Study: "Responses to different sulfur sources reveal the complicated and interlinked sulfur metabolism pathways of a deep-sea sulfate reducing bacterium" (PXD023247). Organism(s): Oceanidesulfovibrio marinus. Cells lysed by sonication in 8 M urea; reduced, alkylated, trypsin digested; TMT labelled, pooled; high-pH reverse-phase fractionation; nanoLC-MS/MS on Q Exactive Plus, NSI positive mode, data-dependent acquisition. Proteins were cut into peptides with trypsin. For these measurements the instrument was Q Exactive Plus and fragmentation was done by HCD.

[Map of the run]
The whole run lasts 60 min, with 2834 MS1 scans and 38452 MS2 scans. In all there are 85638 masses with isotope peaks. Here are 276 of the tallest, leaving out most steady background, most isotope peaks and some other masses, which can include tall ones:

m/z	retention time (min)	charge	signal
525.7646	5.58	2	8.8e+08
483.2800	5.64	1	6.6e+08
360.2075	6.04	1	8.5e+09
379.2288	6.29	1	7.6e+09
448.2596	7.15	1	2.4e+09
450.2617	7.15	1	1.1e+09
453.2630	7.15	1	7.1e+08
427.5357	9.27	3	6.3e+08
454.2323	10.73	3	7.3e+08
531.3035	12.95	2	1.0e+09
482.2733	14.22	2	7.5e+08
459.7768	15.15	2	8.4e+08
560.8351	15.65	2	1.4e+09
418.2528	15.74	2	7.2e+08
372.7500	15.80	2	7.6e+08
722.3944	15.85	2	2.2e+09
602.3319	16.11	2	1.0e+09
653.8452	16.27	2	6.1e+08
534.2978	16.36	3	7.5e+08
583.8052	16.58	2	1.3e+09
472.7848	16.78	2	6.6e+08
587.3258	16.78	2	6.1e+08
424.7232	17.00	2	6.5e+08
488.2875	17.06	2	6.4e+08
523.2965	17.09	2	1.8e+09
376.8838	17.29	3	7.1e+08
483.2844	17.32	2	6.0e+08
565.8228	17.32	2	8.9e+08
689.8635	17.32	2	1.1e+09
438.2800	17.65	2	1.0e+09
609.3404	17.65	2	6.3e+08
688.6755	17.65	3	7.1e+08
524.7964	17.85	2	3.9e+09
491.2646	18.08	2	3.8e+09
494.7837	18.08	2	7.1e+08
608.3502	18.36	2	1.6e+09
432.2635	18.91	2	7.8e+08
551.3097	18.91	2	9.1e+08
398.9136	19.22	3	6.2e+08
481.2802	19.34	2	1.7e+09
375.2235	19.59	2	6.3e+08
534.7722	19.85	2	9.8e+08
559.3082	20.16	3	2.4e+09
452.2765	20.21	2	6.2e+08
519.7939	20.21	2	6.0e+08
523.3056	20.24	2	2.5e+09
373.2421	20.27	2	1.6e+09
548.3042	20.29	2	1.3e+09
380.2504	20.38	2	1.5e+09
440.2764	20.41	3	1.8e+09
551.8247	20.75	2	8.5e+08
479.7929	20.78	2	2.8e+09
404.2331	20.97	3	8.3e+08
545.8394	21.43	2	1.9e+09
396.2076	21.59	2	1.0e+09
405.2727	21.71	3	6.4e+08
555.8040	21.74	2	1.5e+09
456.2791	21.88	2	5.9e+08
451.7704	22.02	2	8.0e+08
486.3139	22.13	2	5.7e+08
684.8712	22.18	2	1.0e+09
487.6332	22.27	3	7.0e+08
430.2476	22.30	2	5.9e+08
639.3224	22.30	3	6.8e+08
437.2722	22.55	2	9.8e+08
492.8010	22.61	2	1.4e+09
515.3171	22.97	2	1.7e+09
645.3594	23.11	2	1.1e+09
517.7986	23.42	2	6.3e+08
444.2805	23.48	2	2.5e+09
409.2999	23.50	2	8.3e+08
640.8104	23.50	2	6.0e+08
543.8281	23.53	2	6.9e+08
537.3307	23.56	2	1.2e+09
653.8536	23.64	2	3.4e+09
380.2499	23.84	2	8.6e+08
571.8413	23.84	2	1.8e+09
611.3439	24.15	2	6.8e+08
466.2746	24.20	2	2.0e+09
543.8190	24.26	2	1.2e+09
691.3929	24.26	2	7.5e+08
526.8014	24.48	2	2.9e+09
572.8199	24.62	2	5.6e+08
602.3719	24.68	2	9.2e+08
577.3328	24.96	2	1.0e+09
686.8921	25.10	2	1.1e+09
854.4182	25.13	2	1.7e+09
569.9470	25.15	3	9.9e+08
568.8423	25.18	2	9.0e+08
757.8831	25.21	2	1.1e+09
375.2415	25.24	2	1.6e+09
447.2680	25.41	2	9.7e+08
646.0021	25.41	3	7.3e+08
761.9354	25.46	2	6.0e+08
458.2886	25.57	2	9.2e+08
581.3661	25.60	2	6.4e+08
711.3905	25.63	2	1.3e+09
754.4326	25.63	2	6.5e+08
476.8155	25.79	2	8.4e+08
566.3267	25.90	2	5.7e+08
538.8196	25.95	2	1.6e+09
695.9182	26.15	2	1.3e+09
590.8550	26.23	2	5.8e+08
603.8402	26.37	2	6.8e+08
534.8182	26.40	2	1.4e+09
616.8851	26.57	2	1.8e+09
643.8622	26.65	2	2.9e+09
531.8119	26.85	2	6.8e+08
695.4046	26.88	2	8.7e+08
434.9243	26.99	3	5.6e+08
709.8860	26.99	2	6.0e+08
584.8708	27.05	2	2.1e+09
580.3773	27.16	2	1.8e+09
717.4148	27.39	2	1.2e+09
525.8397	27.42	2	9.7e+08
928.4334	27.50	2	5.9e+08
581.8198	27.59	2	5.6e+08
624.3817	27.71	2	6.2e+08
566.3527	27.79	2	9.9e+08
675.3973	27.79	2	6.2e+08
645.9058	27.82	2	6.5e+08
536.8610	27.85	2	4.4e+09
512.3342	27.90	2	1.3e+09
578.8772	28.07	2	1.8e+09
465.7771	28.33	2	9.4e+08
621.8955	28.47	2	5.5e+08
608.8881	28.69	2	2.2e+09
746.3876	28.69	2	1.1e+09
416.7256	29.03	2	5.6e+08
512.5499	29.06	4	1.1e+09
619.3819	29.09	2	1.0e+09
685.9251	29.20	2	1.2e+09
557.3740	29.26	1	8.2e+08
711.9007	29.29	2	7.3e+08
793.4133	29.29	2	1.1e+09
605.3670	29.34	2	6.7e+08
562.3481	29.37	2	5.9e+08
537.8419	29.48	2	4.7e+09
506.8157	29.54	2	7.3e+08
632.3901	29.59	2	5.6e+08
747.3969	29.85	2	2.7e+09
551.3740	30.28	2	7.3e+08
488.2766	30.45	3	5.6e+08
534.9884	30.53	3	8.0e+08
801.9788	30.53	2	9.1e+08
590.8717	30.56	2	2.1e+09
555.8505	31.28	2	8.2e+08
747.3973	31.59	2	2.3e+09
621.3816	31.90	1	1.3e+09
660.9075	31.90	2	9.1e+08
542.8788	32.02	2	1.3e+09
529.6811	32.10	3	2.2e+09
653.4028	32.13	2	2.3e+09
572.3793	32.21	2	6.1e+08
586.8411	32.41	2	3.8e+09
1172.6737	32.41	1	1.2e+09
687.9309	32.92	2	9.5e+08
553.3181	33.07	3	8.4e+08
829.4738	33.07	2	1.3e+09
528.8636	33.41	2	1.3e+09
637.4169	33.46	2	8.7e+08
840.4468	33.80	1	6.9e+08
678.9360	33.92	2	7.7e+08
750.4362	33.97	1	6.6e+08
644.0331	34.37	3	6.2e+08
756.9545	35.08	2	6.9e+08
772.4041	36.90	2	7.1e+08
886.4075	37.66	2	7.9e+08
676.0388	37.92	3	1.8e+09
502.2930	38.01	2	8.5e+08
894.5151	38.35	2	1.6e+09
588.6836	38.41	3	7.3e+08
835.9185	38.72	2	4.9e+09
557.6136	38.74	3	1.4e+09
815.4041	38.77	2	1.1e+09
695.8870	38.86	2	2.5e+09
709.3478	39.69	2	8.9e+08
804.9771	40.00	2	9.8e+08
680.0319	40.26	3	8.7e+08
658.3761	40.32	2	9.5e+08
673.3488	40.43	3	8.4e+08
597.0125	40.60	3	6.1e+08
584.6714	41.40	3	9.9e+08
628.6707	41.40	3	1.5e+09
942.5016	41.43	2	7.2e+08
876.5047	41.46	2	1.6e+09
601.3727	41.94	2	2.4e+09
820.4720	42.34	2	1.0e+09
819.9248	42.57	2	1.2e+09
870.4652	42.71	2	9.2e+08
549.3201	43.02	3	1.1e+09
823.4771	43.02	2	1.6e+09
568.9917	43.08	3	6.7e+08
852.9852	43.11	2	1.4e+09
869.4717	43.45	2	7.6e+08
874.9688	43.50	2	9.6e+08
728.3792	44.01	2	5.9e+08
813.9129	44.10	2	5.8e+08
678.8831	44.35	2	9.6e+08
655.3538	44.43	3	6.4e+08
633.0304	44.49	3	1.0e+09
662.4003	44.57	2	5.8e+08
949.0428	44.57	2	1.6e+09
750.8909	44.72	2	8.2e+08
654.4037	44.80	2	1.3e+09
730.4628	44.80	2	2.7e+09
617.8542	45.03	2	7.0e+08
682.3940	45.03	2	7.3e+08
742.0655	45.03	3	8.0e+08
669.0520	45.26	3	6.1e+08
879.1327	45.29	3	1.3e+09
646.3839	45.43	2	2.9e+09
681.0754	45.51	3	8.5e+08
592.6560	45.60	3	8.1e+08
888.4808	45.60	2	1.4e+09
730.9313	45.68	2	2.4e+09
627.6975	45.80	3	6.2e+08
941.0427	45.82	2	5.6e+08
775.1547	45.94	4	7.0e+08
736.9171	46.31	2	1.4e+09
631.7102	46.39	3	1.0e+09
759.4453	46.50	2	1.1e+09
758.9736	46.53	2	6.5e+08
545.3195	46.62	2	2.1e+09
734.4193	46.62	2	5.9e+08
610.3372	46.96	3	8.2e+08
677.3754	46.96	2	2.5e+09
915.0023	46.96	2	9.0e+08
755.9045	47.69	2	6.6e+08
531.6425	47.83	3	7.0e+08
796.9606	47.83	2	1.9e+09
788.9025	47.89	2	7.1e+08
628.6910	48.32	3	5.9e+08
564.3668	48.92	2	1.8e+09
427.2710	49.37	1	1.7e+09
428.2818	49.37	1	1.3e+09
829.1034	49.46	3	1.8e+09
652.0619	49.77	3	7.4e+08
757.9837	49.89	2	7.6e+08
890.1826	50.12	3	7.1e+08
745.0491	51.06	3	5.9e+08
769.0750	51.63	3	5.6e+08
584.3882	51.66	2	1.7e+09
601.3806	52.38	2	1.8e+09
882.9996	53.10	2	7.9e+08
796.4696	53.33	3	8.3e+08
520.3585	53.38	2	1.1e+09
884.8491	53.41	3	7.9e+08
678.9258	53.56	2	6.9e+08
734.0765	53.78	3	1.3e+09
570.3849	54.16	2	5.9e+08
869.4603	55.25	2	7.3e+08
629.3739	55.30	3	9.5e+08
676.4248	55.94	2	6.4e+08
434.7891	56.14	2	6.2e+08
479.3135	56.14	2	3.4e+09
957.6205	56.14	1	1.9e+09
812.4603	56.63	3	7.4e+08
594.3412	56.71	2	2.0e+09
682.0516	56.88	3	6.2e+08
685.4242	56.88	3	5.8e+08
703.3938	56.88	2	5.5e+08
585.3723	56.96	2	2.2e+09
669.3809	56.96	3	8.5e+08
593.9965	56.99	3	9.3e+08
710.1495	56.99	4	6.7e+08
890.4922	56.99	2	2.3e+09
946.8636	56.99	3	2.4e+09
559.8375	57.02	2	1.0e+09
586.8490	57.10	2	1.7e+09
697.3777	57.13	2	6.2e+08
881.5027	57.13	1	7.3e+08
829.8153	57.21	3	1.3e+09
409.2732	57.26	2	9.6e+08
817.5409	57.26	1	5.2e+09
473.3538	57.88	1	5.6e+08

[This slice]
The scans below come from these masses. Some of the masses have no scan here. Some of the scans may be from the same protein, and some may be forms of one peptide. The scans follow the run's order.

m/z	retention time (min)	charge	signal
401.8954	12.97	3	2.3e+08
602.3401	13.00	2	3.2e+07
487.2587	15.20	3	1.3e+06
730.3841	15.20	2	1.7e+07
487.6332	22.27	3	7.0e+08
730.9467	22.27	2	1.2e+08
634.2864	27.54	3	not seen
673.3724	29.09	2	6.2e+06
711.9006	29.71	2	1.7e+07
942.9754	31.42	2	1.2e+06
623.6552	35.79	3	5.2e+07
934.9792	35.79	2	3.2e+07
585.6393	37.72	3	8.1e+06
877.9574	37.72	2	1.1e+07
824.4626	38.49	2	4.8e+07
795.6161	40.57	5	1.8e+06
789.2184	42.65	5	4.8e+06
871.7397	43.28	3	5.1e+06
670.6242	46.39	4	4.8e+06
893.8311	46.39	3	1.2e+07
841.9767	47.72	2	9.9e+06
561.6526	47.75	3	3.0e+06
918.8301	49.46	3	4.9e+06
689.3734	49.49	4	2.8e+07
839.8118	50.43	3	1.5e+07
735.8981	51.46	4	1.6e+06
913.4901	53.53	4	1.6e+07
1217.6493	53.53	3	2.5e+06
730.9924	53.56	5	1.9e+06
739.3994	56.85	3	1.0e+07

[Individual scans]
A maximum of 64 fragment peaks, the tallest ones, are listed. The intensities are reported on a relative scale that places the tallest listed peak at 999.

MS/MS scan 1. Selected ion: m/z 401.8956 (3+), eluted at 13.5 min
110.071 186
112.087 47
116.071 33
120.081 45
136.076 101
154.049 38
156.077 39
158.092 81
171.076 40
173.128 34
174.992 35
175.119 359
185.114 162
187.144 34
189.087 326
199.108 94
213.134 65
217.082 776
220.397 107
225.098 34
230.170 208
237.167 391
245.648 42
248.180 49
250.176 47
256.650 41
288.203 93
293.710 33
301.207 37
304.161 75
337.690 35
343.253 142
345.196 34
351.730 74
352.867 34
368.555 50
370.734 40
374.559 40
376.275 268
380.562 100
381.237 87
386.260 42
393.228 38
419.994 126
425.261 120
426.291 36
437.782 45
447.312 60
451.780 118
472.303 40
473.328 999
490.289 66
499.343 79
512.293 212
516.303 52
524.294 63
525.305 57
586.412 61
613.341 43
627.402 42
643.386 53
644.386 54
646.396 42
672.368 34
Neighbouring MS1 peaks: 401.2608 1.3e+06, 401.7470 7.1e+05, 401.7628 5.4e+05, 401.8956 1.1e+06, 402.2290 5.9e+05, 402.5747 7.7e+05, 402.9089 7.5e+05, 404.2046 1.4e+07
Ranked matches:
#1 [+229.1629]-LM[+15.9949]TTSHIR | 0.99
Source protein: Dissimilatory-type sulfite reductase subunit beta (dsrB, A0A6P1ZKV4)
Fragment ions:
- y1, 175.119
- y4, 512.293
- cleaved tag, 230.170
- imm H, 110.071
- b1, 343.253
- y3, 425.261
- p-CH4SO 3+, 380.562
- y2, 288.203
- y1-NH3, 158.092
- b2, 490.289
- y3 2+, 213.134
- imm R-NH3, 112.087
- y5, 613.341
- y4 2+, 256.650
- b2-CH4SO, 426.291

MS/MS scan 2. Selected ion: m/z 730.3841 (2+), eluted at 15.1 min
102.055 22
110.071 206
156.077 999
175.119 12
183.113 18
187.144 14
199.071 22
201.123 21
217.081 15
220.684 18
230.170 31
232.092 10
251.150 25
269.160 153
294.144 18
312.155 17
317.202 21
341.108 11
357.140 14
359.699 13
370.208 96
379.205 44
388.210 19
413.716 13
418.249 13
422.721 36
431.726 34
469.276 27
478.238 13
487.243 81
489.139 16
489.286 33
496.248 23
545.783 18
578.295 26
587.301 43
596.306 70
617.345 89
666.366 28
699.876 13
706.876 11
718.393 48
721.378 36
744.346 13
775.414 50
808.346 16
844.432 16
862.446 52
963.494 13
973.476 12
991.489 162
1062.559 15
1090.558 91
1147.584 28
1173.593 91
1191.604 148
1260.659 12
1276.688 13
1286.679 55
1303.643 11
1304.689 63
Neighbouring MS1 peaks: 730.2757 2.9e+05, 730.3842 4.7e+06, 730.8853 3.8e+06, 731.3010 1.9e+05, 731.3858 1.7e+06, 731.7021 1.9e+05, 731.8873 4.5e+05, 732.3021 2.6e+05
Ranked matches:
#1 [+229.1629]-STAQTGSEVTIH | 0.99
Source protein: Peptidyl-prolyl cis-trans isomerase (DQK91_18360, A0A6P1ZF70)
Fragment ions:
- y1, 156.077
- imm H, 110.071
- b8, 991.489
- y2, 269.160
- b10, 1191.604
- y3, 370.208
- b9, 1090.558
- b10-H2O, 1173.593
- b4, 617.345
- b11, 1304.689
- b11-H2O, 1286.679
- b7, 862.446
- b6, 775.414
- b5, 718.393
- p-H2O 2+, 721.378
- b3, 489.286
- cleaved tag, 230.170
- y4, 469.276
- y2-H2O, 251.150
- int SE-H2O, 199.071
- imm E, 102.055
- b1, 317.202
- int VT, 201.123
- int VT-H2O, 183.113
- b7-H2O, 844.432
- int SE, 217.081
- a9, 1062.559
- a8, 963.494
- a11, 1276.688
- b2, 418.249
- b8-H2O, 973.476

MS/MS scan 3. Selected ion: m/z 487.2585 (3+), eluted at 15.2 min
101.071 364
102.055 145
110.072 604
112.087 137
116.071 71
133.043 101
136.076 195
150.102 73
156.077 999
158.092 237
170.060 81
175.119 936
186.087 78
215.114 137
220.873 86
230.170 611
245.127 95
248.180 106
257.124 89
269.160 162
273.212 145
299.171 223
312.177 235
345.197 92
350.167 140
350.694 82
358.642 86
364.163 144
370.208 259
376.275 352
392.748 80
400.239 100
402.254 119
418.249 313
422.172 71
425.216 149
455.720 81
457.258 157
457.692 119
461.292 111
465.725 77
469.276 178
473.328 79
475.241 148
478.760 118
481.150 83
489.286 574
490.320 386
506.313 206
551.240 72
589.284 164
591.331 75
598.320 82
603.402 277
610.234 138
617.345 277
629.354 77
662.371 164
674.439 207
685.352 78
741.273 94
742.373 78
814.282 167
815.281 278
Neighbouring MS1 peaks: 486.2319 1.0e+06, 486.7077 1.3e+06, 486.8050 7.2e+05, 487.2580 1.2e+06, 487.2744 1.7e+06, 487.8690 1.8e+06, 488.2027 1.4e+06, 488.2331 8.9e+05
Same neutral mass as scan 2, in a different charge state and at about the same time. Recurring here: scan 2's b2, b3, b4, y1, y2, y3 and y4.
Ranked matches:
#1 [+229.1629]-STAQTGSEVTIH | 0.99
Source protein: Peptidyl-prolyl cis-trans isomerase (DQK91_18360, A0A6P1ZF70)
Fragment ions:
- y1, 156.077
- cleaved tag, 230.170
- imm H, 110.072
- b3, 489.286
- imm Q, 101.071
- b2, 418.249
- b4, 617.345
- y3, 370.208
- y4, 469.276
- y2, 269.160
- imm E, 102.055
- a3, 461.292
- b2-H2O, 400.239
- y5, 598.320
- y6, 685.352
- y7, 742.373

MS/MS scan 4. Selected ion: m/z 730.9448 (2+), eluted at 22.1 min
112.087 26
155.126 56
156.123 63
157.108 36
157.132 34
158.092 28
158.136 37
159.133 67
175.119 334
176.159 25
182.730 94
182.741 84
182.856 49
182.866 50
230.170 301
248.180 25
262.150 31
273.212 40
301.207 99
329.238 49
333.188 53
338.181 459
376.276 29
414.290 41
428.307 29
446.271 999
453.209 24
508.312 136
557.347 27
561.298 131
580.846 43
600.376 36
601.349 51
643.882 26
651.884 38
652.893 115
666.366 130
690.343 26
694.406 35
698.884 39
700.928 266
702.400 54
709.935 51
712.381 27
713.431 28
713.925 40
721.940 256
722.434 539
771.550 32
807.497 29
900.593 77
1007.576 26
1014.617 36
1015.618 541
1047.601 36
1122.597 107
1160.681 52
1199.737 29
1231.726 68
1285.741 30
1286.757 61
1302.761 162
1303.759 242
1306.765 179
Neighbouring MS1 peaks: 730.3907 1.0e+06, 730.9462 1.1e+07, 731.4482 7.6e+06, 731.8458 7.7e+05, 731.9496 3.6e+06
Ranked matches:
#1 [+229.1629]-ALK[+229.1629]EDLASR | 0.99
Source protein: Dissimilatory-type sulfite reductase subunit beta (dsrB, A0A6P1ZKV4)
Fragment ions:
- y4, 446.271
- b5, 1015.618
- p-NH3 2+, 722.434
- y1, 175.119
- cleaved tag, 230.170
- p-H2O 2+, 721.940
- b5 2+, 508.312
- y5, 561.298
- b1, 301.207
- b4, 900.593
- b8, 1286.757
- y3, 333.188
- y8, 1160.681
- y8 2+, 580.846
- b2, 414.290
- a1, 273.212
- b7 2+, 600.376
- y1-H2O, 157.108
- y7, 1047.601
- b3, 771.550
- y2, 262.150
- b7, 1199.737
- y1-NH3, 158.092
- y6, 690.343
- b8 2+, 643.882
- imm R-NH3, 112.087

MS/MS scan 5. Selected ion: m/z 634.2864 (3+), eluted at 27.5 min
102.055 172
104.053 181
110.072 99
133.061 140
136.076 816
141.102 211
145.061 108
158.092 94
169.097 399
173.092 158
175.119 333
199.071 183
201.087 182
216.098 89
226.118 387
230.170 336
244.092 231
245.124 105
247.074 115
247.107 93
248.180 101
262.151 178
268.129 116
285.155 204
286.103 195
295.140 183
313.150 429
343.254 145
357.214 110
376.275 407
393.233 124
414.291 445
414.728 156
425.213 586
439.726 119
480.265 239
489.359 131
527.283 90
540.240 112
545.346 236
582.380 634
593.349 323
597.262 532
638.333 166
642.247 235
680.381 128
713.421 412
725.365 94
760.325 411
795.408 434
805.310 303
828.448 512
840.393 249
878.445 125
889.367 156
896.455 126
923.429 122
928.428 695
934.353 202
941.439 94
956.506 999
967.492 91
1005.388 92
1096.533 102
Ranked matches: unidentified

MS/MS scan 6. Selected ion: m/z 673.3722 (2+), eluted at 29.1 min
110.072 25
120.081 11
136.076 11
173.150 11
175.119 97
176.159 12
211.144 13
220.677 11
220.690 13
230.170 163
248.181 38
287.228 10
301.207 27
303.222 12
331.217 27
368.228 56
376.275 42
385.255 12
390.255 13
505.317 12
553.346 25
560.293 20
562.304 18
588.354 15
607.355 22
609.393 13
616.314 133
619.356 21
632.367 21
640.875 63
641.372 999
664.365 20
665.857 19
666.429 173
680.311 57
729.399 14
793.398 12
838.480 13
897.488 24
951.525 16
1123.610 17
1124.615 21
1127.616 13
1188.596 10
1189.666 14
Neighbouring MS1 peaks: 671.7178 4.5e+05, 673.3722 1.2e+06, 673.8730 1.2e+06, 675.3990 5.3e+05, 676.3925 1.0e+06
Ranked matches:
#1 [+229.1629]-TSM[+15.9949]DLPAPLR | 0.99
Source protein: Dissimilatory-type sulfite reductase subunit beta (dsrB, A0A6P1ZKV4)
Fragment ions:
- p-CH4SO 2+, 641.372
- y6, 666.429
- cleaved tag, 230.170
- b4-CH4SO, 616.314
- y1, 175.119
- b4, 680.311
- y3-NH3, 368.228
- b1, 331.217
- y5, 553.346
- b7-CH4SO, 897.488
- p-H2O 2+, 664.365
- y9-CH4SO, 951.525
- b5-CH4SO, 729.399
- a2, 390.255
- b5, 793.398
- a1, 303.222
- y3, 385.255

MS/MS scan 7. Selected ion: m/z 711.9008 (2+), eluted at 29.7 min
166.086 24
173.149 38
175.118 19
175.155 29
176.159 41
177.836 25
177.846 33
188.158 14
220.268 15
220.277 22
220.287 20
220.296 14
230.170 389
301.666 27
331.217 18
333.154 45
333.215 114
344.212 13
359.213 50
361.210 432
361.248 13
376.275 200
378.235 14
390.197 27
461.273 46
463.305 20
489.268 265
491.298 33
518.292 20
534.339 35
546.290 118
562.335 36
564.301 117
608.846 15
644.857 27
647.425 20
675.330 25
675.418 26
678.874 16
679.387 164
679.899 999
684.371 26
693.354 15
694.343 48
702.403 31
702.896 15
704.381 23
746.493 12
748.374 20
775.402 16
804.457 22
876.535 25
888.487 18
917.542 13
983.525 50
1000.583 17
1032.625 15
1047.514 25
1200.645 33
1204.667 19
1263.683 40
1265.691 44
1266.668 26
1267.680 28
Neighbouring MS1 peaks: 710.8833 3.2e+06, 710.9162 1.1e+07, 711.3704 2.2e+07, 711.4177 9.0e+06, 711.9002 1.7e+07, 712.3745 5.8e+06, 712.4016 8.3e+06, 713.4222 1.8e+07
Ranked matches:
#1 [+229.1629]-EM[+15.9949]LEIADK[+229.1629] | 0.90
Source protein: Dissimilatory-type sulfite reductase subunit beta (dsrB, A0A6P1ZKV4)
Fragment ions:
- p-CH4SO 2+, 679.899
- cleaved tag, 230.170
- y1, 376.275
- b1, 359.213
- y3, 562.335
- y2, 491.298
- b4-CH4SO, 684.371
- y4, 675.418
- b7, 1047.514
- y5, 804.457
- b4, 748.374
- a1, 331.217
- y7-CH4SO, 1000.583
- y6, 917.542
Looks chimeric with: [+229.1629]-C[+57.0215]GVEVIASK[+229.1629] [z=2] - y2 463.305, y3 534.339, b3 546.290, y4 647.425, b4 675.330, y5 746.493

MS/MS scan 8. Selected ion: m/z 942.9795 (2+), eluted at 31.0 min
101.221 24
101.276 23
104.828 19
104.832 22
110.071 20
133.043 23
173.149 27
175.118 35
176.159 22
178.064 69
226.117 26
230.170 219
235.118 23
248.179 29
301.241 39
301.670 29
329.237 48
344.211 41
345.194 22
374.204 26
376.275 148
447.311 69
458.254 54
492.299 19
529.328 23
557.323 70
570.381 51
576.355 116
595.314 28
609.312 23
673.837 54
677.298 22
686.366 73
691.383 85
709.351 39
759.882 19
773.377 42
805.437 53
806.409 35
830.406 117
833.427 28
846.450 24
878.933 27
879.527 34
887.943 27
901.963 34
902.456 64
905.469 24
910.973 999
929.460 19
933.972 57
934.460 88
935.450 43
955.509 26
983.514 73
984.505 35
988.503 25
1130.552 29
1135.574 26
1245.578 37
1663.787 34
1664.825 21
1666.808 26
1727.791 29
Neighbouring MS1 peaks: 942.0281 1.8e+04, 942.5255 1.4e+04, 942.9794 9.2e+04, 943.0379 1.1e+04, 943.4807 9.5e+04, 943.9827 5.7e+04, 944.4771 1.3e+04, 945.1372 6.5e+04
Ranked matches:
#1 [+229.1629]-NNVEFM[+15.9949]VDDEAK[+229.1629] | 0.99
Source protein: Dissimilatory-type sulfite reductase subunit beta (dsrB, A0A6P1ZKV4)
Fragment ions:
- p-CH4SO 2+, 910.973
- cleaved tag, 230.170
- y1, 376.275
- y3, 576.355
- p-NH3 2+, 934.460
- y4, 691.383
- b4, 686.366
- b3, 557.323
- y2, 447.311
- p-H2O 2+, 933.972
- b2, 458.254
- a5, 805.437
- b1, 344.211
- y5, 806.409
- b5, 833.427
- y8-CH4SO, 1135.574
- y6, 905.469
- a3, 529.328

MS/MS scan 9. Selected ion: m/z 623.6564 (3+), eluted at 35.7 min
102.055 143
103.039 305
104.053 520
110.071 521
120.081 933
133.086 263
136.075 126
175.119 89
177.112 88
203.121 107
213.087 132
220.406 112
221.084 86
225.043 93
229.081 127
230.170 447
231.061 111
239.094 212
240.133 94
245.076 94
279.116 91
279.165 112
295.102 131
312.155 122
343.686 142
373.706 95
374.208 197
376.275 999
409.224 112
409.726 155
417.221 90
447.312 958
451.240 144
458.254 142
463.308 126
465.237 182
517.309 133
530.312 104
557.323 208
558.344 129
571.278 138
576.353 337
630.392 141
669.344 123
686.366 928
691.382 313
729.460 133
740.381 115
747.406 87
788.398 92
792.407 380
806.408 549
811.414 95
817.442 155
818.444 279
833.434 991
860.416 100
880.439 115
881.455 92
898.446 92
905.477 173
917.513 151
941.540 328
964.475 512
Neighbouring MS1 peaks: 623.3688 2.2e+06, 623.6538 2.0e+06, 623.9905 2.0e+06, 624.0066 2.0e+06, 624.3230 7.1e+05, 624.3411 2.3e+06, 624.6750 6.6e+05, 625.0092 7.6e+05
Against scan 8, the neutral mass is about 16.00 Da lighter. The peaks in common include scan 8's b4, b5, y1, y2, y3, y4, y5 and y6.
Ranked matches:
#1 [+229.1629]-NNVEFMVDDEAK[+229.1629] | 0.99
Source protein: Dissimilatory-type sulfite reductase subunit beta (dsrB, A0A6P1ZKV4)
Fragment ions:
- y1, 376.275
- b5, 833.434
- y2, 447.312
- imm F, 120.081
- b4, 686.366
- y5, 806.408
- imm M, 104.053
- b6, 964.475
- cleaved tag, 230.170
- y3, 576.353
- y4, 691.382
- b3, 557.323
- y6, 905.477
- imm E, 102.055
- b2, 458.254
- y3-H2O, 558.344
- b4-NH3, 669.344
- int DD, 231.061
- int DE, 245.076
- y5-H2O, 788.398
- int FM, 279.116

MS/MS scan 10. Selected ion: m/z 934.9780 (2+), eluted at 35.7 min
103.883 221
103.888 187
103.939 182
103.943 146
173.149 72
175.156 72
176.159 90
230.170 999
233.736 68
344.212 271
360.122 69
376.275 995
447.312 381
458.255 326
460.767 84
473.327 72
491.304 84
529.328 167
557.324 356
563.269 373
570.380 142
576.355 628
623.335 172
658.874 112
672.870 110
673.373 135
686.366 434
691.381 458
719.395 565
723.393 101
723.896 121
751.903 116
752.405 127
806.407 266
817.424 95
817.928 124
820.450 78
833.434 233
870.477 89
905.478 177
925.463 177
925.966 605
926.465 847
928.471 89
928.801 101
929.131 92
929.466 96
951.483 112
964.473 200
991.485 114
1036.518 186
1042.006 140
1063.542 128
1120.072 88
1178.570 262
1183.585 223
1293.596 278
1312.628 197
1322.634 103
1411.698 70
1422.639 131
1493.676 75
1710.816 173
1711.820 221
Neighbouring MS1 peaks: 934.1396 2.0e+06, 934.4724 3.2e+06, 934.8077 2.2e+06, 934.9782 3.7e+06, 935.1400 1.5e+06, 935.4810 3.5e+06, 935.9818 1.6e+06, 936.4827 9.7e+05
The same neutral mass as scan 9, at another charge and at about the same time. Recurring here: that scan's b5, b6, y1, y2, y3, y4, y5 and y6.
Ranked matches:
#1 [+229.1629]-NNVEFMVDDEAK[+229.1629] | 0.99
Source protein: Dissimilatory-type sulfite reductase subunit beta (dsrB, A0A6P1ZKV4)
Fragment ions:
- cleaved tag, 230.170
- y1, 376.275
- p-NH3 2+, 926.465
- y3, 576.355
- p-H2O 2+, 925.966
- y4, 691.381
- b4, 686.366
- y2, 447.312
- b3, 557.324
- b2, 458.255
- b9, 1293.596
- b1, 344.212
- y5, 806.407
- b8, 1178.570
- b5, 833.434
- y8, 1183.585
- b6, 964.473
- y9, 1312.628
- y7, 1036.518
- y6, 905.478
- a3, 529.328
- y4-H2O, 673.373
- b10, 1422.639
- b7, 1063.542
- b11, 1493.676
- y10, 1411.698

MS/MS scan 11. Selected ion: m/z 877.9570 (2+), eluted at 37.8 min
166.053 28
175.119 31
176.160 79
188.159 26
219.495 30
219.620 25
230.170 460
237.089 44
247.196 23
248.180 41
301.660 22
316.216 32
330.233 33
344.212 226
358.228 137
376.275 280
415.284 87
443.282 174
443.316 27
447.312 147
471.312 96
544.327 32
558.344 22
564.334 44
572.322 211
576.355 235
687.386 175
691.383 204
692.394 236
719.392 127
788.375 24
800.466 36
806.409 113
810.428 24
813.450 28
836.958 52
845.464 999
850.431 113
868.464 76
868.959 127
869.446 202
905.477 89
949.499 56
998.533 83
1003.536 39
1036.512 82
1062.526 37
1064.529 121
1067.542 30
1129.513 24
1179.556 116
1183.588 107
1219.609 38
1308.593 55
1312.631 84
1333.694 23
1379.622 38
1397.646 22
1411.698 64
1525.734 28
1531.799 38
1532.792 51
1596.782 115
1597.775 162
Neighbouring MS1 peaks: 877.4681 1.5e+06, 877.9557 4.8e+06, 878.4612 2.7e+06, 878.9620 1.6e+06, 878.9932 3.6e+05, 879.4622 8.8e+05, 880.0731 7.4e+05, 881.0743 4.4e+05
Against scan 10, this peptide measures about 114.04 Da lighter. Recurring here: scan 10's y3, y4, y5, y6, y7, y8, y9 and y10. Moved by the same mass: scan 10's b3 to 443.282 (b2 here), b4 to 572.322 (b3 here), b5 to 719.392 (b4 here), b6 to 850.431 (b5 here), b7 to 949.499 (b6 here).
Ranked matches:
#1 [+229.1629]-NVEFMVDDEAK[+229.1629] | 0.99
Source protein: Dissimilatory-type sulfite reductase subunit beta (dsrB, A0A6P1ZKV4)
Fragment ions:
- cleaved tag, 230.170
- y1, 376.275
- y3, 576.355
- b1, 344.212
- b3, 572.322
- y4, 691.383
- p-NH3 2+, 869.446
- b2, 443.282
- y2, 447.312
- b4, 719.392
- b7, 1064.529
- b8, 1179.556
- y5, 806.409
- b5, 850.431
- y8, 1183.588
- y6, 905.477
- a2, 415.284
- y9, 1312.631
- y7, 1036.512
- y10, 1411.698
- b6, 949.499
- b9, 1308.593
- b10, 1379.622
- a1, 316.216
- a3, 544.327
- y3-H2O, 558.344

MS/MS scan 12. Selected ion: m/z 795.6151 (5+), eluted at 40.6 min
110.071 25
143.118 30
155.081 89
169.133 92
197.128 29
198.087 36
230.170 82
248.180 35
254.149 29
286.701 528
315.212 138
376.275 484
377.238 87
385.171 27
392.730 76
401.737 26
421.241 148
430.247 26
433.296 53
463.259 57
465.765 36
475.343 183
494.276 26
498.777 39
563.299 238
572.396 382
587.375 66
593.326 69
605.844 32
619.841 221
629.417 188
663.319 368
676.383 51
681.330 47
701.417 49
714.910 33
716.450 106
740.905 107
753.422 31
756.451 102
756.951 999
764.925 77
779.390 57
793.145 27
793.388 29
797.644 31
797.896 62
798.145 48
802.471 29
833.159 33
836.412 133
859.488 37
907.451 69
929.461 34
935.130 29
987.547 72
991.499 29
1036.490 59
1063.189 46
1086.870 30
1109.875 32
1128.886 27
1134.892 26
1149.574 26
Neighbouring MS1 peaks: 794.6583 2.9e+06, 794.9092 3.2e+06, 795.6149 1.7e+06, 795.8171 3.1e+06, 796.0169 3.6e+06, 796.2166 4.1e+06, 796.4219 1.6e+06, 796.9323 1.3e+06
Ranked matches:
#1 [+229.1629]-FPIGGTGAGITNIVHTQGW[+31.9898]VHC[+57.0215]HTPATDASGPVK[+229.1629] | 0.30
Source protein: Dissimilatory-type sulfite reductase subunit beta (dsrB, A0A6P1ZKV4), if the peptide is right
Fragment ions:
- y3 2+, 286.701
- y1, 376.275
- y3, 572.396
- y4, 629.417
- y2, 475.343
- y4 2+, 315.212
- y5, 716.450
- b1, 377.238
- cleaved tag, 230.170
- b9, 987.547
- b3, 587.375
- b5, 701.417
- b28 3+, 1063.189
- b7, 859.488
- b29 3+, 1086.870
- b6, 802.471
- b24 3+, 935.130
- int GPV, 254.149
- int PATD, 385.171
- b31 3+, 1134.892
- imm H, 110.071

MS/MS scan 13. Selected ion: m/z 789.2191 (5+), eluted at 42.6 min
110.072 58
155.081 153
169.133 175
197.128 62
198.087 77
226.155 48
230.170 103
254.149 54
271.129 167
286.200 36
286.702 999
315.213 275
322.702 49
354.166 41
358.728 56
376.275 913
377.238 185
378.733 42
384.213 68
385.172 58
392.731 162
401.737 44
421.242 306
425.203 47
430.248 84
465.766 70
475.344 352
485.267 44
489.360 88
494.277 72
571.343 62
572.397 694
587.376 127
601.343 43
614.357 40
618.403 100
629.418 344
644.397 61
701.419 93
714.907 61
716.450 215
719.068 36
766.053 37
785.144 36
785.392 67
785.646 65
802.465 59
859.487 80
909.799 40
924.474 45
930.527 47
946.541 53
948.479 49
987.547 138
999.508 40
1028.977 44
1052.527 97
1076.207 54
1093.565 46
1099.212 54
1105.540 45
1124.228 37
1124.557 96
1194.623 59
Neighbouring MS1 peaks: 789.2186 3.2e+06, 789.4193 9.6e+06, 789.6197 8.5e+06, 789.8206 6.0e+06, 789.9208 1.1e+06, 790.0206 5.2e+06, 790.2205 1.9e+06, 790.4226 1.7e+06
Ranked matches:
#1 [+229.1629]-FPIGGTGAGITNIVHTQGWVHC[+57.0215]HTPATDASGPVK[+229.1629] | 0.90
Source protein: Dissimilatory-type sulfite reductase subunit beta (dsrB, A0A6P1ZKV4)
Fragment ions:
- y3 2+, 286.702
- y1, 376.275
- y3, 572.397
- y2, 475.344
- y4, 629.418
- y4 2+, 315.213
- y5, 716.450
- b1, 377.238
- int PV-CO, 169.133
- int GP, 155.081
- b9, 987.547
- b3, 587.376
- cleaved tag, 230.170
- b28 3+, 1052.527
- b31 3+ isotope, 1124.557
- b5, 701.419
- b7, 859.487
- y13 2+, 785.392
- int PV, 197.128
- b4, 644.397
- b6, 802.465
- int PATD, 385.172
- imm H, 110.072
- y5 2+, 358.728
- int GPV, 254.149
- b29 3+, 1076.207
- b8, 930.527
- b24 3+, 924.474
- b31 3+, 1124.228

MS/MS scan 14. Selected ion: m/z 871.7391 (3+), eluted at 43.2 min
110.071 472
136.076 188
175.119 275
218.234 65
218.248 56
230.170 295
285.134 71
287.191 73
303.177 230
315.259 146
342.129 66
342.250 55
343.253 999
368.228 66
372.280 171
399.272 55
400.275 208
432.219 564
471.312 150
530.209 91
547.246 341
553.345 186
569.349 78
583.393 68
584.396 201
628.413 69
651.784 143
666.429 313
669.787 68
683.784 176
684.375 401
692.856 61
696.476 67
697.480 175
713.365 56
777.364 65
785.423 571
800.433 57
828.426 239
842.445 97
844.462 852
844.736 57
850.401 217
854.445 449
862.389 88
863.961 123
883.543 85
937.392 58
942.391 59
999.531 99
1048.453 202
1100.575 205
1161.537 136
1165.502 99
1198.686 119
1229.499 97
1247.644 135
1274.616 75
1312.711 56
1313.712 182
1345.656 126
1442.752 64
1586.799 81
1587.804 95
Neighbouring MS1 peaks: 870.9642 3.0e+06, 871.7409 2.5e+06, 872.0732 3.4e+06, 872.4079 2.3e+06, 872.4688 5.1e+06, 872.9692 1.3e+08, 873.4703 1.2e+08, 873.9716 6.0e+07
Compared with scan 6, this peptide measures about 1267.47 Da heavier. The peaks in common include that scan's y1, y5 and y6.
Ranked matches:
#1 [+229.1629]-AVM[+15.9949]DDC[+57.0215]YEHFTSMDLPAPLR | 0.99
Source protein: Dissimilatory-type sulfite reductase subunit beta (dsrB, A0A6P1ZKV4)
Fragment ions:
- imm H, 110.071
- y6, 666.429
- cleaved tag, 230.170
- y1, 175.119
- p-CH4SO 3+, 850.401
- b2, 400.275
- y10, 1100.575
- imm Y, 136.076
- y5, 553.345
- b9 2+, 683.784
- a2, 372.280
- y11, 1247.644
- y9, 999.531
- b8-CH4SO, 1165.502
- b8, 1229.499
- y3-NH3, 368.228
- b5, 777.364
- y12 2+, 692.856
- b6, 937.392
- b5-CH4SO, 713.365

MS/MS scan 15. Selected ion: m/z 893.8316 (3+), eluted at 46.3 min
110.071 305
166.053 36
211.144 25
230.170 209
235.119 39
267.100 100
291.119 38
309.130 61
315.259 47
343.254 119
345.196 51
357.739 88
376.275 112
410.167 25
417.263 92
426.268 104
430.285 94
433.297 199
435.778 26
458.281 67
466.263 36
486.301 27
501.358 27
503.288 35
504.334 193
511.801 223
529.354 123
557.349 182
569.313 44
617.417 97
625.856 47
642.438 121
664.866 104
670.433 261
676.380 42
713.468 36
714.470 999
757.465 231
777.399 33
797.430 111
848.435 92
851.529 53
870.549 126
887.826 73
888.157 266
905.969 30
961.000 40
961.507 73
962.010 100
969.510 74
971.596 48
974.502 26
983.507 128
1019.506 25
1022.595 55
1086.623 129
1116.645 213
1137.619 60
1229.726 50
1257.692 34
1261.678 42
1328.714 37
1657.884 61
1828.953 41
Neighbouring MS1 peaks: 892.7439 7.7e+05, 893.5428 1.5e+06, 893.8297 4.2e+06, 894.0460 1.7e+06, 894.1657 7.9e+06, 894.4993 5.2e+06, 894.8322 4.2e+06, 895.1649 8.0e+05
Ranked matches:
#1 [+229.1629]-LSVIDITDGNATLDGNHPLAGK[+229.1629] | 0.99
Source protein: Peptidyl-prolyl cis-trans isomerase (DQK91_18360, A0A6P1ZF70)
Fragment ions:
- y5, 714.470
- imm H, 110.071
- p-NH3 3+, 888.157
- b5, 757.465
- y8 2+, 511.801
- cleaved tag, 230.170
- y2, 433.297
- y3, 504.334
- b8, 1086.623
- b17 2+, 983.507
- b6, 870.549
- b3, 529.354
- b4, 642.438
- b1, 343.254
- y1, 376.275
- y14 2+, 797.430
- y6 2+, 426.268
- y17 2+, 962.010
- y4, 617.417
- b2, 430.285
- y5 2+, 357.739
- p-H2O 3+, 887.826
- int GNH, 309.130
- b14, 1657.884
- y9, 1137.619
- y8, 1022.595
- y6, 851.529
- b7, 971.596
- a1, 315.259
- y10 2+, 625.856
- y9 2+, 569.313
- y11 2+, 676.380
- b16, 1828.953
- int HP, 235.119
- b11, 1328.714
- y8-NH3 2+, 503.288
- b10, 1257.692
- a3, 501.358
- b17-H2O 2+, 974.502
- int PL, 211.144

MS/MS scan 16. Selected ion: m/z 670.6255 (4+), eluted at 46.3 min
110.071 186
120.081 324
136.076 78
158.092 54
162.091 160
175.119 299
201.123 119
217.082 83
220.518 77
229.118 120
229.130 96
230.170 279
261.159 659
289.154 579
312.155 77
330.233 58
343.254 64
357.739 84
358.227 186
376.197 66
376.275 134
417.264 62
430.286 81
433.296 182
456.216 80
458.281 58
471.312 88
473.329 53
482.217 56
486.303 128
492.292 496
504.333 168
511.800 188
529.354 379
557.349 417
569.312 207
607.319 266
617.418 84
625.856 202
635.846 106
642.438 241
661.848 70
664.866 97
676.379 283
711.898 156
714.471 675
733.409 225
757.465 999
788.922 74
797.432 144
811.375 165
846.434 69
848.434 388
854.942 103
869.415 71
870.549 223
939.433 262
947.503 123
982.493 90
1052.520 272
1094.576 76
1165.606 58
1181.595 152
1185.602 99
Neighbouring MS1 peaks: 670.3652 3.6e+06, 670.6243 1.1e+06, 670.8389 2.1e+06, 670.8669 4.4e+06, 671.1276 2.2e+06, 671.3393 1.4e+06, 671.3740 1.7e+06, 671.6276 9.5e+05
The same neutral mass as scan 15, in a different charge state and at about the same time. The peaks in common include that scan's y4, y5, y5 2+, y8 2+, y9 2+, y10 2+, y11 2+ and y14 2+.
Ranked matches:
#1 [+229.1629]-LSVIDITDGNATLDGNHPLAGK[+229.1629] | 0.99
Source protein: Peptidyl-prolyl cis-trans isomerase (DQK91_18360, A0A6P1ZF70)
Fragment ions:
- b5, 757.465
- y5, 714.471
- b3, 529.354
- y11 2+, 676.379
- cleaved tag, 230.170
- b4, 642.438
- b6, 870.549
- y9 2+, 569.312
- y10 2+, 625.856
- y8 2+, 511.800
- imm H, 110.071
- y2, 433.296
- y3, 504.333
- y12 2+, 711.898
- y14 2+, 797.432
- y1, 376.275
- int ID, 229.118
- int ID-CO, 201.123
- y15 2+, 854.942
- y5 2+, 357.739
- y4, 617.418
- int TD, 217.082
- b2, 430.286
- y14-NH3 2+, 788.922
- y15-NH3 2+, 846.434
- b1, 343.254

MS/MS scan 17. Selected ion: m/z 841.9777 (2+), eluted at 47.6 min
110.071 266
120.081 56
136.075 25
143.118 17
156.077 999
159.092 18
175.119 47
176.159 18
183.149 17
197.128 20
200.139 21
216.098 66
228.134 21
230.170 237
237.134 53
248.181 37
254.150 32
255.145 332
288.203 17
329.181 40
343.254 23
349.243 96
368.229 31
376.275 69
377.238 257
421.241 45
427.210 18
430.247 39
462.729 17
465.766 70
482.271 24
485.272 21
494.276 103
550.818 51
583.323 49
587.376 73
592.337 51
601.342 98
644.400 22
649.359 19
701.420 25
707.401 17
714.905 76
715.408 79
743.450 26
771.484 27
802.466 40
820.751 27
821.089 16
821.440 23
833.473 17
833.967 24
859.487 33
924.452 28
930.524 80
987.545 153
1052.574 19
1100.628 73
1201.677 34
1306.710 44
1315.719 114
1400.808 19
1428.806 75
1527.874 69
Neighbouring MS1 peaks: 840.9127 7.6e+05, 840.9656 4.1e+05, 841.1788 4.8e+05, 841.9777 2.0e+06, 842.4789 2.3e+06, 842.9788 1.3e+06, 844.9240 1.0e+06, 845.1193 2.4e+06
Against scan 13, the neutral mass is about 2259.12 Da lighter. Recurring here: that scan's b1, b3, b4, b5, b6, b7, b8 and b9.
Ranked matches:
#1 [+229.1629]-FPIGGTGAGITNIVH | 0.99
Source protein: Dissimilatory-type sulfite reductase subunit beta (dsrB, A0A6P1ZKV4)
Fragment ions:
- y1, 156.077
- y2, 255.145
- imm H, 110.071
- b1, 377.238
- cleaved tag, 230.170
- b9, 987.545
- b12, 1315.719
- a1, 349.243
- b8, 930.524
- b13, 1428.806
- b10, 1100.628
- b3, 587.376
- b14, 1527.874
- int TN, 216.098
- imm F, 120.081
- y2-H2O, 237.134
- y5, 583.323
- y14, 1306.710
- int ITN, 329.181
- b6, 802.466
- b11, 1201.677
- b7, 859.487
- y3, 368.229
- b5, 701.420
- y4, 482.271
- b4, 644.400
- int NI-CO, 200.139
- int NI, 228.134
- a13, 1400.808

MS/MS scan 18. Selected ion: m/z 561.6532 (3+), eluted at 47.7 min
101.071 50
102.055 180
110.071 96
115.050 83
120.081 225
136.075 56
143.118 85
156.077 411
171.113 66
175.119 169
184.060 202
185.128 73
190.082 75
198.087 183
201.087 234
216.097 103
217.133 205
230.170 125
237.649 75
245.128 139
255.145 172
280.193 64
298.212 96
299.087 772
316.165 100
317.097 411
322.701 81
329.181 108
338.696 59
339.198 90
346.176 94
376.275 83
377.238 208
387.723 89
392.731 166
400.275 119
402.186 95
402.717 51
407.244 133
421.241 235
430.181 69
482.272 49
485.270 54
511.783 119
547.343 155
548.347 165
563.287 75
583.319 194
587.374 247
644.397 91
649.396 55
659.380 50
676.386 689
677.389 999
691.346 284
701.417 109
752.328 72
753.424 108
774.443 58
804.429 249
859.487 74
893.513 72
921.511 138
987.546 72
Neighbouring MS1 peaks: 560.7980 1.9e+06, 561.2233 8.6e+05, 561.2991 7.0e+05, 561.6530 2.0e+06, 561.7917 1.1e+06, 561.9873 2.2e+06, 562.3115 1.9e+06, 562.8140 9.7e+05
Same neutral mass as scan 17, at another charge and at about the same time. Recurring here: that scan's b4, b5, b7, b9, y1, y2, y4 and y5.
Ranked matches:
#1 [+229.1629]-FPIGGTGAGITNIVH | 0.99
Source protein: Dissimilatory-type sulfite reductase subunit beta (dsrB, A0A6P1ZKV4)
Fragment ions:
- y1, 156.077
- b3, 587.374
- imm F, 120.081
- b1, 377.238
- y5, 583.319
- y2, 255.145
- cleaved tag, 230.170
- b5, 701.417
- y7, 753.424
- imm H, 110.071
- b4, 644.397
- b7, 859.487
- b9, 987.546
- y4, 482.272

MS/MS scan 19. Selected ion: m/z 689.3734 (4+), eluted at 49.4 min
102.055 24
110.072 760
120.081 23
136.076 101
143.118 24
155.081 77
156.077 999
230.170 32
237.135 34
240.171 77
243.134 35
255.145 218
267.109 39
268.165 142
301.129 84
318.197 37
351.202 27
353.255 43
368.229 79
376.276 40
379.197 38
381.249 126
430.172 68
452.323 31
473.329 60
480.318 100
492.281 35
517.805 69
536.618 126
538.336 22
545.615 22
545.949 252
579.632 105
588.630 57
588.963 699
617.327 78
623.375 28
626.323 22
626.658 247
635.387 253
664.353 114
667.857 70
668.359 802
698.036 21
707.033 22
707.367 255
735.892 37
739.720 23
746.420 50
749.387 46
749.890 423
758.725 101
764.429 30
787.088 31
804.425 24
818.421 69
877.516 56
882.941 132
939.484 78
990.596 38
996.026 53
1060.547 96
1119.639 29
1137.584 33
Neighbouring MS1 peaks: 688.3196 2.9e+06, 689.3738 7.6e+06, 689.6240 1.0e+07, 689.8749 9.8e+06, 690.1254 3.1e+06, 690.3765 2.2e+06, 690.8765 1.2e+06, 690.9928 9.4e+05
Ranked matches:
#1 [+229.1629]-K[+229.1629]NFGEWDYHEILEPGILVH | 0.99
Source protein: Dissimilatory-type sulfite reductase subunit beta (dsrB, A0A6P1ZKV4)
Fragment ions:
- y1, 156.077
- b7 2+, 668.359
- imm H, 110.072
- b10 3+, 588.963
- b8 2+, 749.890
- b13 3+, 707.367
- y6, 635.387
- b9 3+, 545.949
- b11 3+, 626.658
- y2, 255.145
- int PGI, 268.165
- b10 2+, 882.941
- int PGIL, 381.249
- b12 3+, 664.353
- b15 3+, 758.725
- imm Y, 136.076
- int PGILV, 480.318
- b13 2+, 1060.547
- int YH, 301.129
- y3, 368.229
- b11 2+, 939.484
- int PG, 155.081
- b5 2+, 517.805
- b9 2+, 818.421
- int YHE, 430.172
- y8, 877.516
- b12 2+, 996.026
- y7-H2O, 746.420
- int HE, 267.109
- y9, 990.596
- y6 2+, 318.197
- int EI, 243.134
- y2-H2O, 237.135
- b15 2+, 1137.584
- cleaved tag, 230.170
- y7, 764.429
- y10, 1119.639
- imm E, 102.055
- b14 3+, 739.720
- imm F, 120.081
- y5, 538.336

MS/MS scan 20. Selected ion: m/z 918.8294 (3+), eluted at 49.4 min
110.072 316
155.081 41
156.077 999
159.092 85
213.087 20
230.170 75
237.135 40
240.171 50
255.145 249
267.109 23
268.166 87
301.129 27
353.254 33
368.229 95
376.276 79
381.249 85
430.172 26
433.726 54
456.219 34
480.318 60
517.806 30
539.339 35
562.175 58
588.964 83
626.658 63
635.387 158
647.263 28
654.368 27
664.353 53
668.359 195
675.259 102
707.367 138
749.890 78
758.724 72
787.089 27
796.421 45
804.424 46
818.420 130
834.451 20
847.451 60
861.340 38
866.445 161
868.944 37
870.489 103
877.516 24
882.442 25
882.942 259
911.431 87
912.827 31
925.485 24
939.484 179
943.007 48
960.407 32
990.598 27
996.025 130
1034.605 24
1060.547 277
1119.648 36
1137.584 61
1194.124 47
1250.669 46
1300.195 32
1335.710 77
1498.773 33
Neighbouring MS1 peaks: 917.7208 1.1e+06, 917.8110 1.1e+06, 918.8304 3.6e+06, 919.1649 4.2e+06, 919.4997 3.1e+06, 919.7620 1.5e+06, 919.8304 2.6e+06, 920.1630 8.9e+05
The same neutral mass as scan 19, at another charge and at about the same time. Shared peaks include scan 19's b15 2+, y1, y2, y3, y6, y8, y9 and y10.
Ranked matches:
#1 [+229.1629]-K[+229.1629]NFGEWDYHEILEPGILVH | 0.99
Source protein: Dissimilatory-type sulfite reductase subunit beta (dsrB, A0A6P1ZKV4)
Fragment ions:
- y1, 156.077
- imm H, 110.072
- b13 2+, 1060.547
- b10 2+, 882.942
- y2, 255.145
- b7 2+, 668.359
- b11 2+, 939.484
- y6, 635.387
- b12 2+, 996.025
- b9 2+, 818.420
- y3, 368.229
- int PGI, 268.166
- int PGIL, 381.249
- imm W, 159.092
- b8 2+, 749.890
- b7, 1335.710
- cleaved tag, 230.170
- b15 2+, 1137.584
- int PGILV, 480.318
- b16 2+, 1194.124
- b17 2+, 1250.669
- int PG, 155.081
- y2-H2O, 237.135
- y10, 1119.648
- b8, 1498.773
- b18 2+, 1300.195
- p-H2O 3+, 912.827
- b5 2+, 517.806
- y9, 990.598
- int YH, 301.129
- int YHE, 430.172
- y8, 877.516
- b5, 1034.605
- int HE, 267.109

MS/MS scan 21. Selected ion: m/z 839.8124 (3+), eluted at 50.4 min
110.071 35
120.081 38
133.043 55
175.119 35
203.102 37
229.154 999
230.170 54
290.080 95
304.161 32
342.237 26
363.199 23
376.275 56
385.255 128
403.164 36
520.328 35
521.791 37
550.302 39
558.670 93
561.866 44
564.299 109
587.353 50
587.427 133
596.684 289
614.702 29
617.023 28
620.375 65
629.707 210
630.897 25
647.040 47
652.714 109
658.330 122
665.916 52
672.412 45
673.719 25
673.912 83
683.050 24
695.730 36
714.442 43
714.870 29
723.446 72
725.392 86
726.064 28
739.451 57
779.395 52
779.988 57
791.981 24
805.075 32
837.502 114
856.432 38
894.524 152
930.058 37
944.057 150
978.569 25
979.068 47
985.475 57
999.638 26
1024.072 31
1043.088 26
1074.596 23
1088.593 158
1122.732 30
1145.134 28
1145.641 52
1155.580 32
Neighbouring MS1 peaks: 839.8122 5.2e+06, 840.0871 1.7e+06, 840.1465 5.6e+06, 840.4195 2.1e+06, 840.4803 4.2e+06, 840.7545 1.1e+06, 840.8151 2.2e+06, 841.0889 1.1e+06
Ranked matches:
#1 [+229.1629]-K[+229.1629]PPIIDHSVLDNVC[+57.0215]EIPL | 0.99
Source protein: Dissimilatory-type sulfite reductase subunit beta (dsrB, A0A6P1ZKV4)
Fragment ions:
- y2, 229.154
- b15 2+, 1088.593
- b12 2+, 894.524
- b13 2+, 944.057
- b1, 587.427
- b11 2+, 837.502
- int C[+57.0215]E, 290.080
- b8 2+, 673.912
- b9 2+, 723.446
- b10 2+, 779.988
- imm C(cam), 133.043
- cleaved tag, 230.170
- b16 2+ isotope, 1145.641
- b6 2+, 561.866
- b9-H2O 2+, 714.442
- int C[+57.0215]EI, 403.164
- imm H, 110.071
- b14 2+, 1024.072
- b6, 1122.732
- b16 2+, 1145.134
- y3, 342.237

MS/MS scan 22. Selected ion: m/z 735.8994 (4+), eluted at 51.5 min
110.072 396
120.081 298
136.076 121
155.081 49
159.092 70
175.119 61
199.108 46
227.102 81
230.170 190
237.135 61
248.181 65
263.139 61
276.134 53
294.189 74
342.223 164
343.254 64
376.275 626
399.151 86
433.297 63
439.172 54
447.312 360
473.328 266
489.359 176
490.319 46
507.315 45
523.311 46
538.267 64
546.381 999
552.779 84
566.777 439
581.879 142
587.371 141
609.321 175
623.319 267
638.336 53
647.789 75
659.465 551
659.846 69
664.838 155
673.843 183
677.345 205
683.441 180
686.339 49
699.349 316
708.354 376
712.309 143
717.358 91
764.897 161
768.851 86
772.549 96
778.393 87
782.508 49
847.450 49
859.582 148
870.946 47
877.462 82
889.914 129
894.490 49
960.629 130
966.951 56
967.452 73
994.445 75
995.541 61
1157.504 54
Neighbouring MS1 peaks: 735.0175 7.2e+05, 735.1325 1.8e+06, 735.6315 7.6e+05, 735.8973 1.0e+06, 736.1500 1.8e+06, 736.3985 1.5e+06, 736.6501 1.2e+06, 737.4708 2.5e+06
Ranked matches:
#1 [+229.1629]-NFGEW[+15.9949]DYHEILEPGILVHVAK[+229.1629] | 0.75
Source protein: Dissimilatory-type sulfite reductase subunit beta (dsrB, A0A6P1ZKV4), if the peptide is right
Fragment ions:
- y3, 546.381
- y1, 376.275
- imm H, 110.072
- y2, 447.312
- imm F, 120.081
- b4, 677.345
- cleaved tag, 230.170
- y4, 683.441
- y4 2+, 342.223
- b9 2+, 712.309
- y9 2+, 581.879
- b12 2+, 889.914
- imm Y, 136.076
- b10 2+, 768.851
- int EP, 227.102
- b6, 994.445
- b8 2+, 647.789
- b14 2+ isotope, 967.452
- imm W, 159.092
- int VH, 237.135
- b14 2+, 966.951
- b7, 1157.504
- int PG, 155.081
- y5, 782.508
- int EP-CO, 199.108

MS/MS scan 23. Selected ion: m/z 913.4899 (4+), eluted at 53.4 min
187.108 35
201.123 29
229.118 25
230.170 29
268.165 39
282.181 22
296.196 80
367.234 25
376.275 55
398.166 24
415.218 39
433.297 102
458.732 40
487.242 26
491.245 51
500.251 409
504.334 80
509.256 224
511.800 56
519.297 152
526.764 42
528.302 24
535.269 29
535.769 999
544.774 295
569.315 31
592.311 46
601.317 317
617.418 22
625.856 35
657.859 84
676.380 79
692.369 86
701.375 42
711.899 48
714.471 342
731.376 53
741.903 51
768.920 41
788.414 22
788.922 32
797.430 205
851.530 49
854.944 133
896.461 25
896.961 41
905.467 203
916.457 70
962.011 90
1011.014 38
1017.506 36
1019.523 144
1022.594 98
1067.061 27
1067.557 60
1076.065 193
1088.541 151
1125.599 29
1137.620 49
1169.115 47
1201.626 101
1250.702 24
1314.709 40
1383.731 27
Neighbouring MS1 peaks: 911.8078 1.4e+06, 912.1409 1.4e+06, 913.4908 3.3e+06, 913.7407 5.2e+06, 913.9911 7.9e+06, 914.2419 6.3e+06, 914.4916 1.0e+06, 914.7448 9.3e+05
Relative to scan 15, the neutral mass is about 971.46 Da heavier. Shared peaks include that scan's y8, y8 2+, y9, y9 2+, y10 2+, y11 2+, y14 2+ and y17 2+. Shifted by that mass: scan 15's b1 to 1314.709 (b11 here).
Ranked matches:
#1 [+229.1629]-STTPDGQTALLSVIDITDGNATLDGNHPLAGK[+229.1629] | 0.99
Source protein: Peptidyl-prolyl cis-trans isomerase (DQK91_18360, A0A6P1ZF70)
Fragment ions:
- y5, 714.471
- y14 2+, 797.430
- y16 2+, 905.467
- y19 2+, 1076.065
- b3, 519.297
- b9, 1088.541
- y18 2+, 1019.523
- y15 2+, 854.944
- y2, 433.297
- b10, 1201.626
- y8, 1022.594
- y17 2+, 962.011
- y3, 504.334
- y11 2+, 676.380
- b7, 916.457
- y19-NH3 2+, 1067.557
- y8 2+, 511.800
- y1, 376.275
- b5, 731.376
- y6, 851.530
- y9, 1137.620
- y12 2+, 711.899
- y21 2+, 1169.115
- y13 2+, 768.920
- y16-NH3 2+, 896.961
- b11, 1314.709
- int SVID, 415.218
- y18-NH3 2+, 1011.014
- b8, 1017.506
- y10 2+, 625.856
- int SV, 187.108
- y14-NH3 2+, 788.922
- y9 2+, 569.315
- cleaved tag, 230.170
- int LS, 201.123
- y20 2+, 1125.599
- y19-H2O 2+, 1067.061
- b12-H2O, 1383.731
- y16-H2O 2+, 896.461
- int ID, 229.118
- int PDGQ, 398.166
- y10, 1250.702
- int PLA, 282.181
- y4, 617.418

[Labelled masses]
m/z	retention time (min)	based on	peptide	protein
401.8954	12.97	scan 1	[+229.1629]-LM[+15.9949]TTSHIR	dsrB
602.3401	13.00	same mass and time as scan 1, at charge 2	[+229.1629]-LM[+15.9949]TTSHIR	dsrB
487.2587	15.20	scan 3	[+229.1629]-STAQTGSEVTIH	Peptidyl-prolyl cis-trans isomerase (A0A6P1ZF70)
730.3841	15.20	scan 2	[+229.1629]-STAQTGSEVTIH	Peptidyl-prolyl cis-trans isomerase (A0A6P1ZF70)
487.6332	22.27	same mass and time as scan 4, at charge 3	[+229.1629]-ALK[+229.1629]EDLASR	dsrB
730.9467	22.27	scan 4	[+229.1629]-ALK[+229.1629]EDLASR	dsrB
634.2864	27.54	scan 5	unknown	-
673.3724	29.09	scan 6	[+229.1629]-TSM[+15.9949]DLPAPLR	dsrB
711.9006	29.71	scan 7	[+229.1629]-EM[+15.9949]LEIADK[+229.1629]	dsrB
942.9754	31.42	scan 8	[+229.1629]-NNVEFM[+15.9949]VDDEAK[+229.1629]	dsrB
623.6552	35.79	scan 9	[+229.1629]-NNVEFMVDDEAK[+229.1629]	dsrB
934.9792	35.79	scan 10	[+229.1629]-NNVEFMVDDEAK[+229.1629]	dsrB
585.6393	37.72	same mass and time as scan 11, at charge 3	[+229.1629]-NVEFMVDDEAK[+229.1629]	dsrB
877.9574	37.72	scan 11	[+229.1629]-NVEFMVDDEAK[+229.1629]	dsrB
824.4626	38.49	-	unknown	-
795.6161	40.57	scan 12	[+229.1629]-FPIGGTGAGITNIVHTQGW[+31.9898]VHC[+57.0215]HTPATDASGPVK[+229.1629] (only a guess)	dsrB, if the peptide is right
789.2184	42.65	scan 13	[+229.1629]-FPIGGTGAGITNIVHTQGWVHC[+57.0215]HTPATDASGPVK[+229.1629]	dsrB
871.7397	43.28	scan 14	[+229.1629]-AVM[+15.9949]DDC[+57.0215]YEHFTSMDLPAPLR	dsrB
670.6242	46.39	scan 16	[+229.1629]-LSVIDITDGNATLDGNHPLAGK[+229.1629]	Peptidyl-prolyl cis-trans isomerase (A0A6P1ZF70)
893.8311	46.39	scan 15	[+229.1629]-LSVIDITDGNATLDGNHPLAGK[+229.1629]	Peptidyl-prolyl cis-trans isomerase (A0A6P1ZF70)
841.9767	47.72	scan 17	[+229.1629]-FPIGGTGAGITNIVH	dsrB
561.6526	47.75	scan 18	[+229.1629]-FPIGGTGAGITNIVH	dsrB
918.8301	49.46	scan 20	[+229.1629]-K[+229.1629]NFGEWDYHEILEPGILVH	dsrB
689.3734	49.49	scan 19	[+229.1629]-K[+229.1629]NFGEWDYHEILEPGILVH	dsrB
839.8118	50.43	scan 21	[+229.1629]-K[+229.1629]PPIIDHSVLDNVC[+57.0215]EIPL	dsrB
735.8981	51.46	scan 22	[+229.1629]-NFGEW[+15.9949]DYHEILEPGILVHVAK[+229.1629] (uncertain)	dsrB, if the peptide is right
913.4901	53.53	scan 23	[+229.1629]-STTPDGQTALLSVIDITDGNATLDGNHPLAGK[+229.1629]	Peptidyl-prolyl cis-trans isomerase (A0A6P1ZF70)
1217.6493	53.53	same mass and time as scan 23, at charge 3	[+229.1629]-STTPDGQTALLSVIDITDGNATLDGNHPLAGK[+229.1629]	Peptidyl-prolyl cis-trans isomerase (A0A6P1ZF70)
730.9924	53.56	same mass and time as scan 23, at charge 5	[+229.1629]-STTPDGQTALLSVIDITDGNATLDGNHPLAGK[+229.1629]	Peptidyl-prolyl cis-trans isomerase (A0A6P1ZF70)
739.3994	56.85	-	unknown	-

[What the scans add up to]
- Scans 1, 4, 6, 7, 8, 9, 10, 11, 13, 14, 17, 18, 19, 20 and 21: 11 peptides of Dissimilatory-type sulfite reductase subunit beta (dsrB, A0A6P1ZKV4). These scans cover residues 36-54, 72-87, 99-110, 113-121, 130-183 and 209-226 of its 386 residues. Scans 12 and 22 may belong here too.
- Scans 2, 3, 15, 16 and 23: 3 peptides of Peptidyl-prolyl cis-trans isomerase (DQK91_18360, A0A6P1ZF70). These scans cover residues 2-13 and 97-128 of its 140 residues.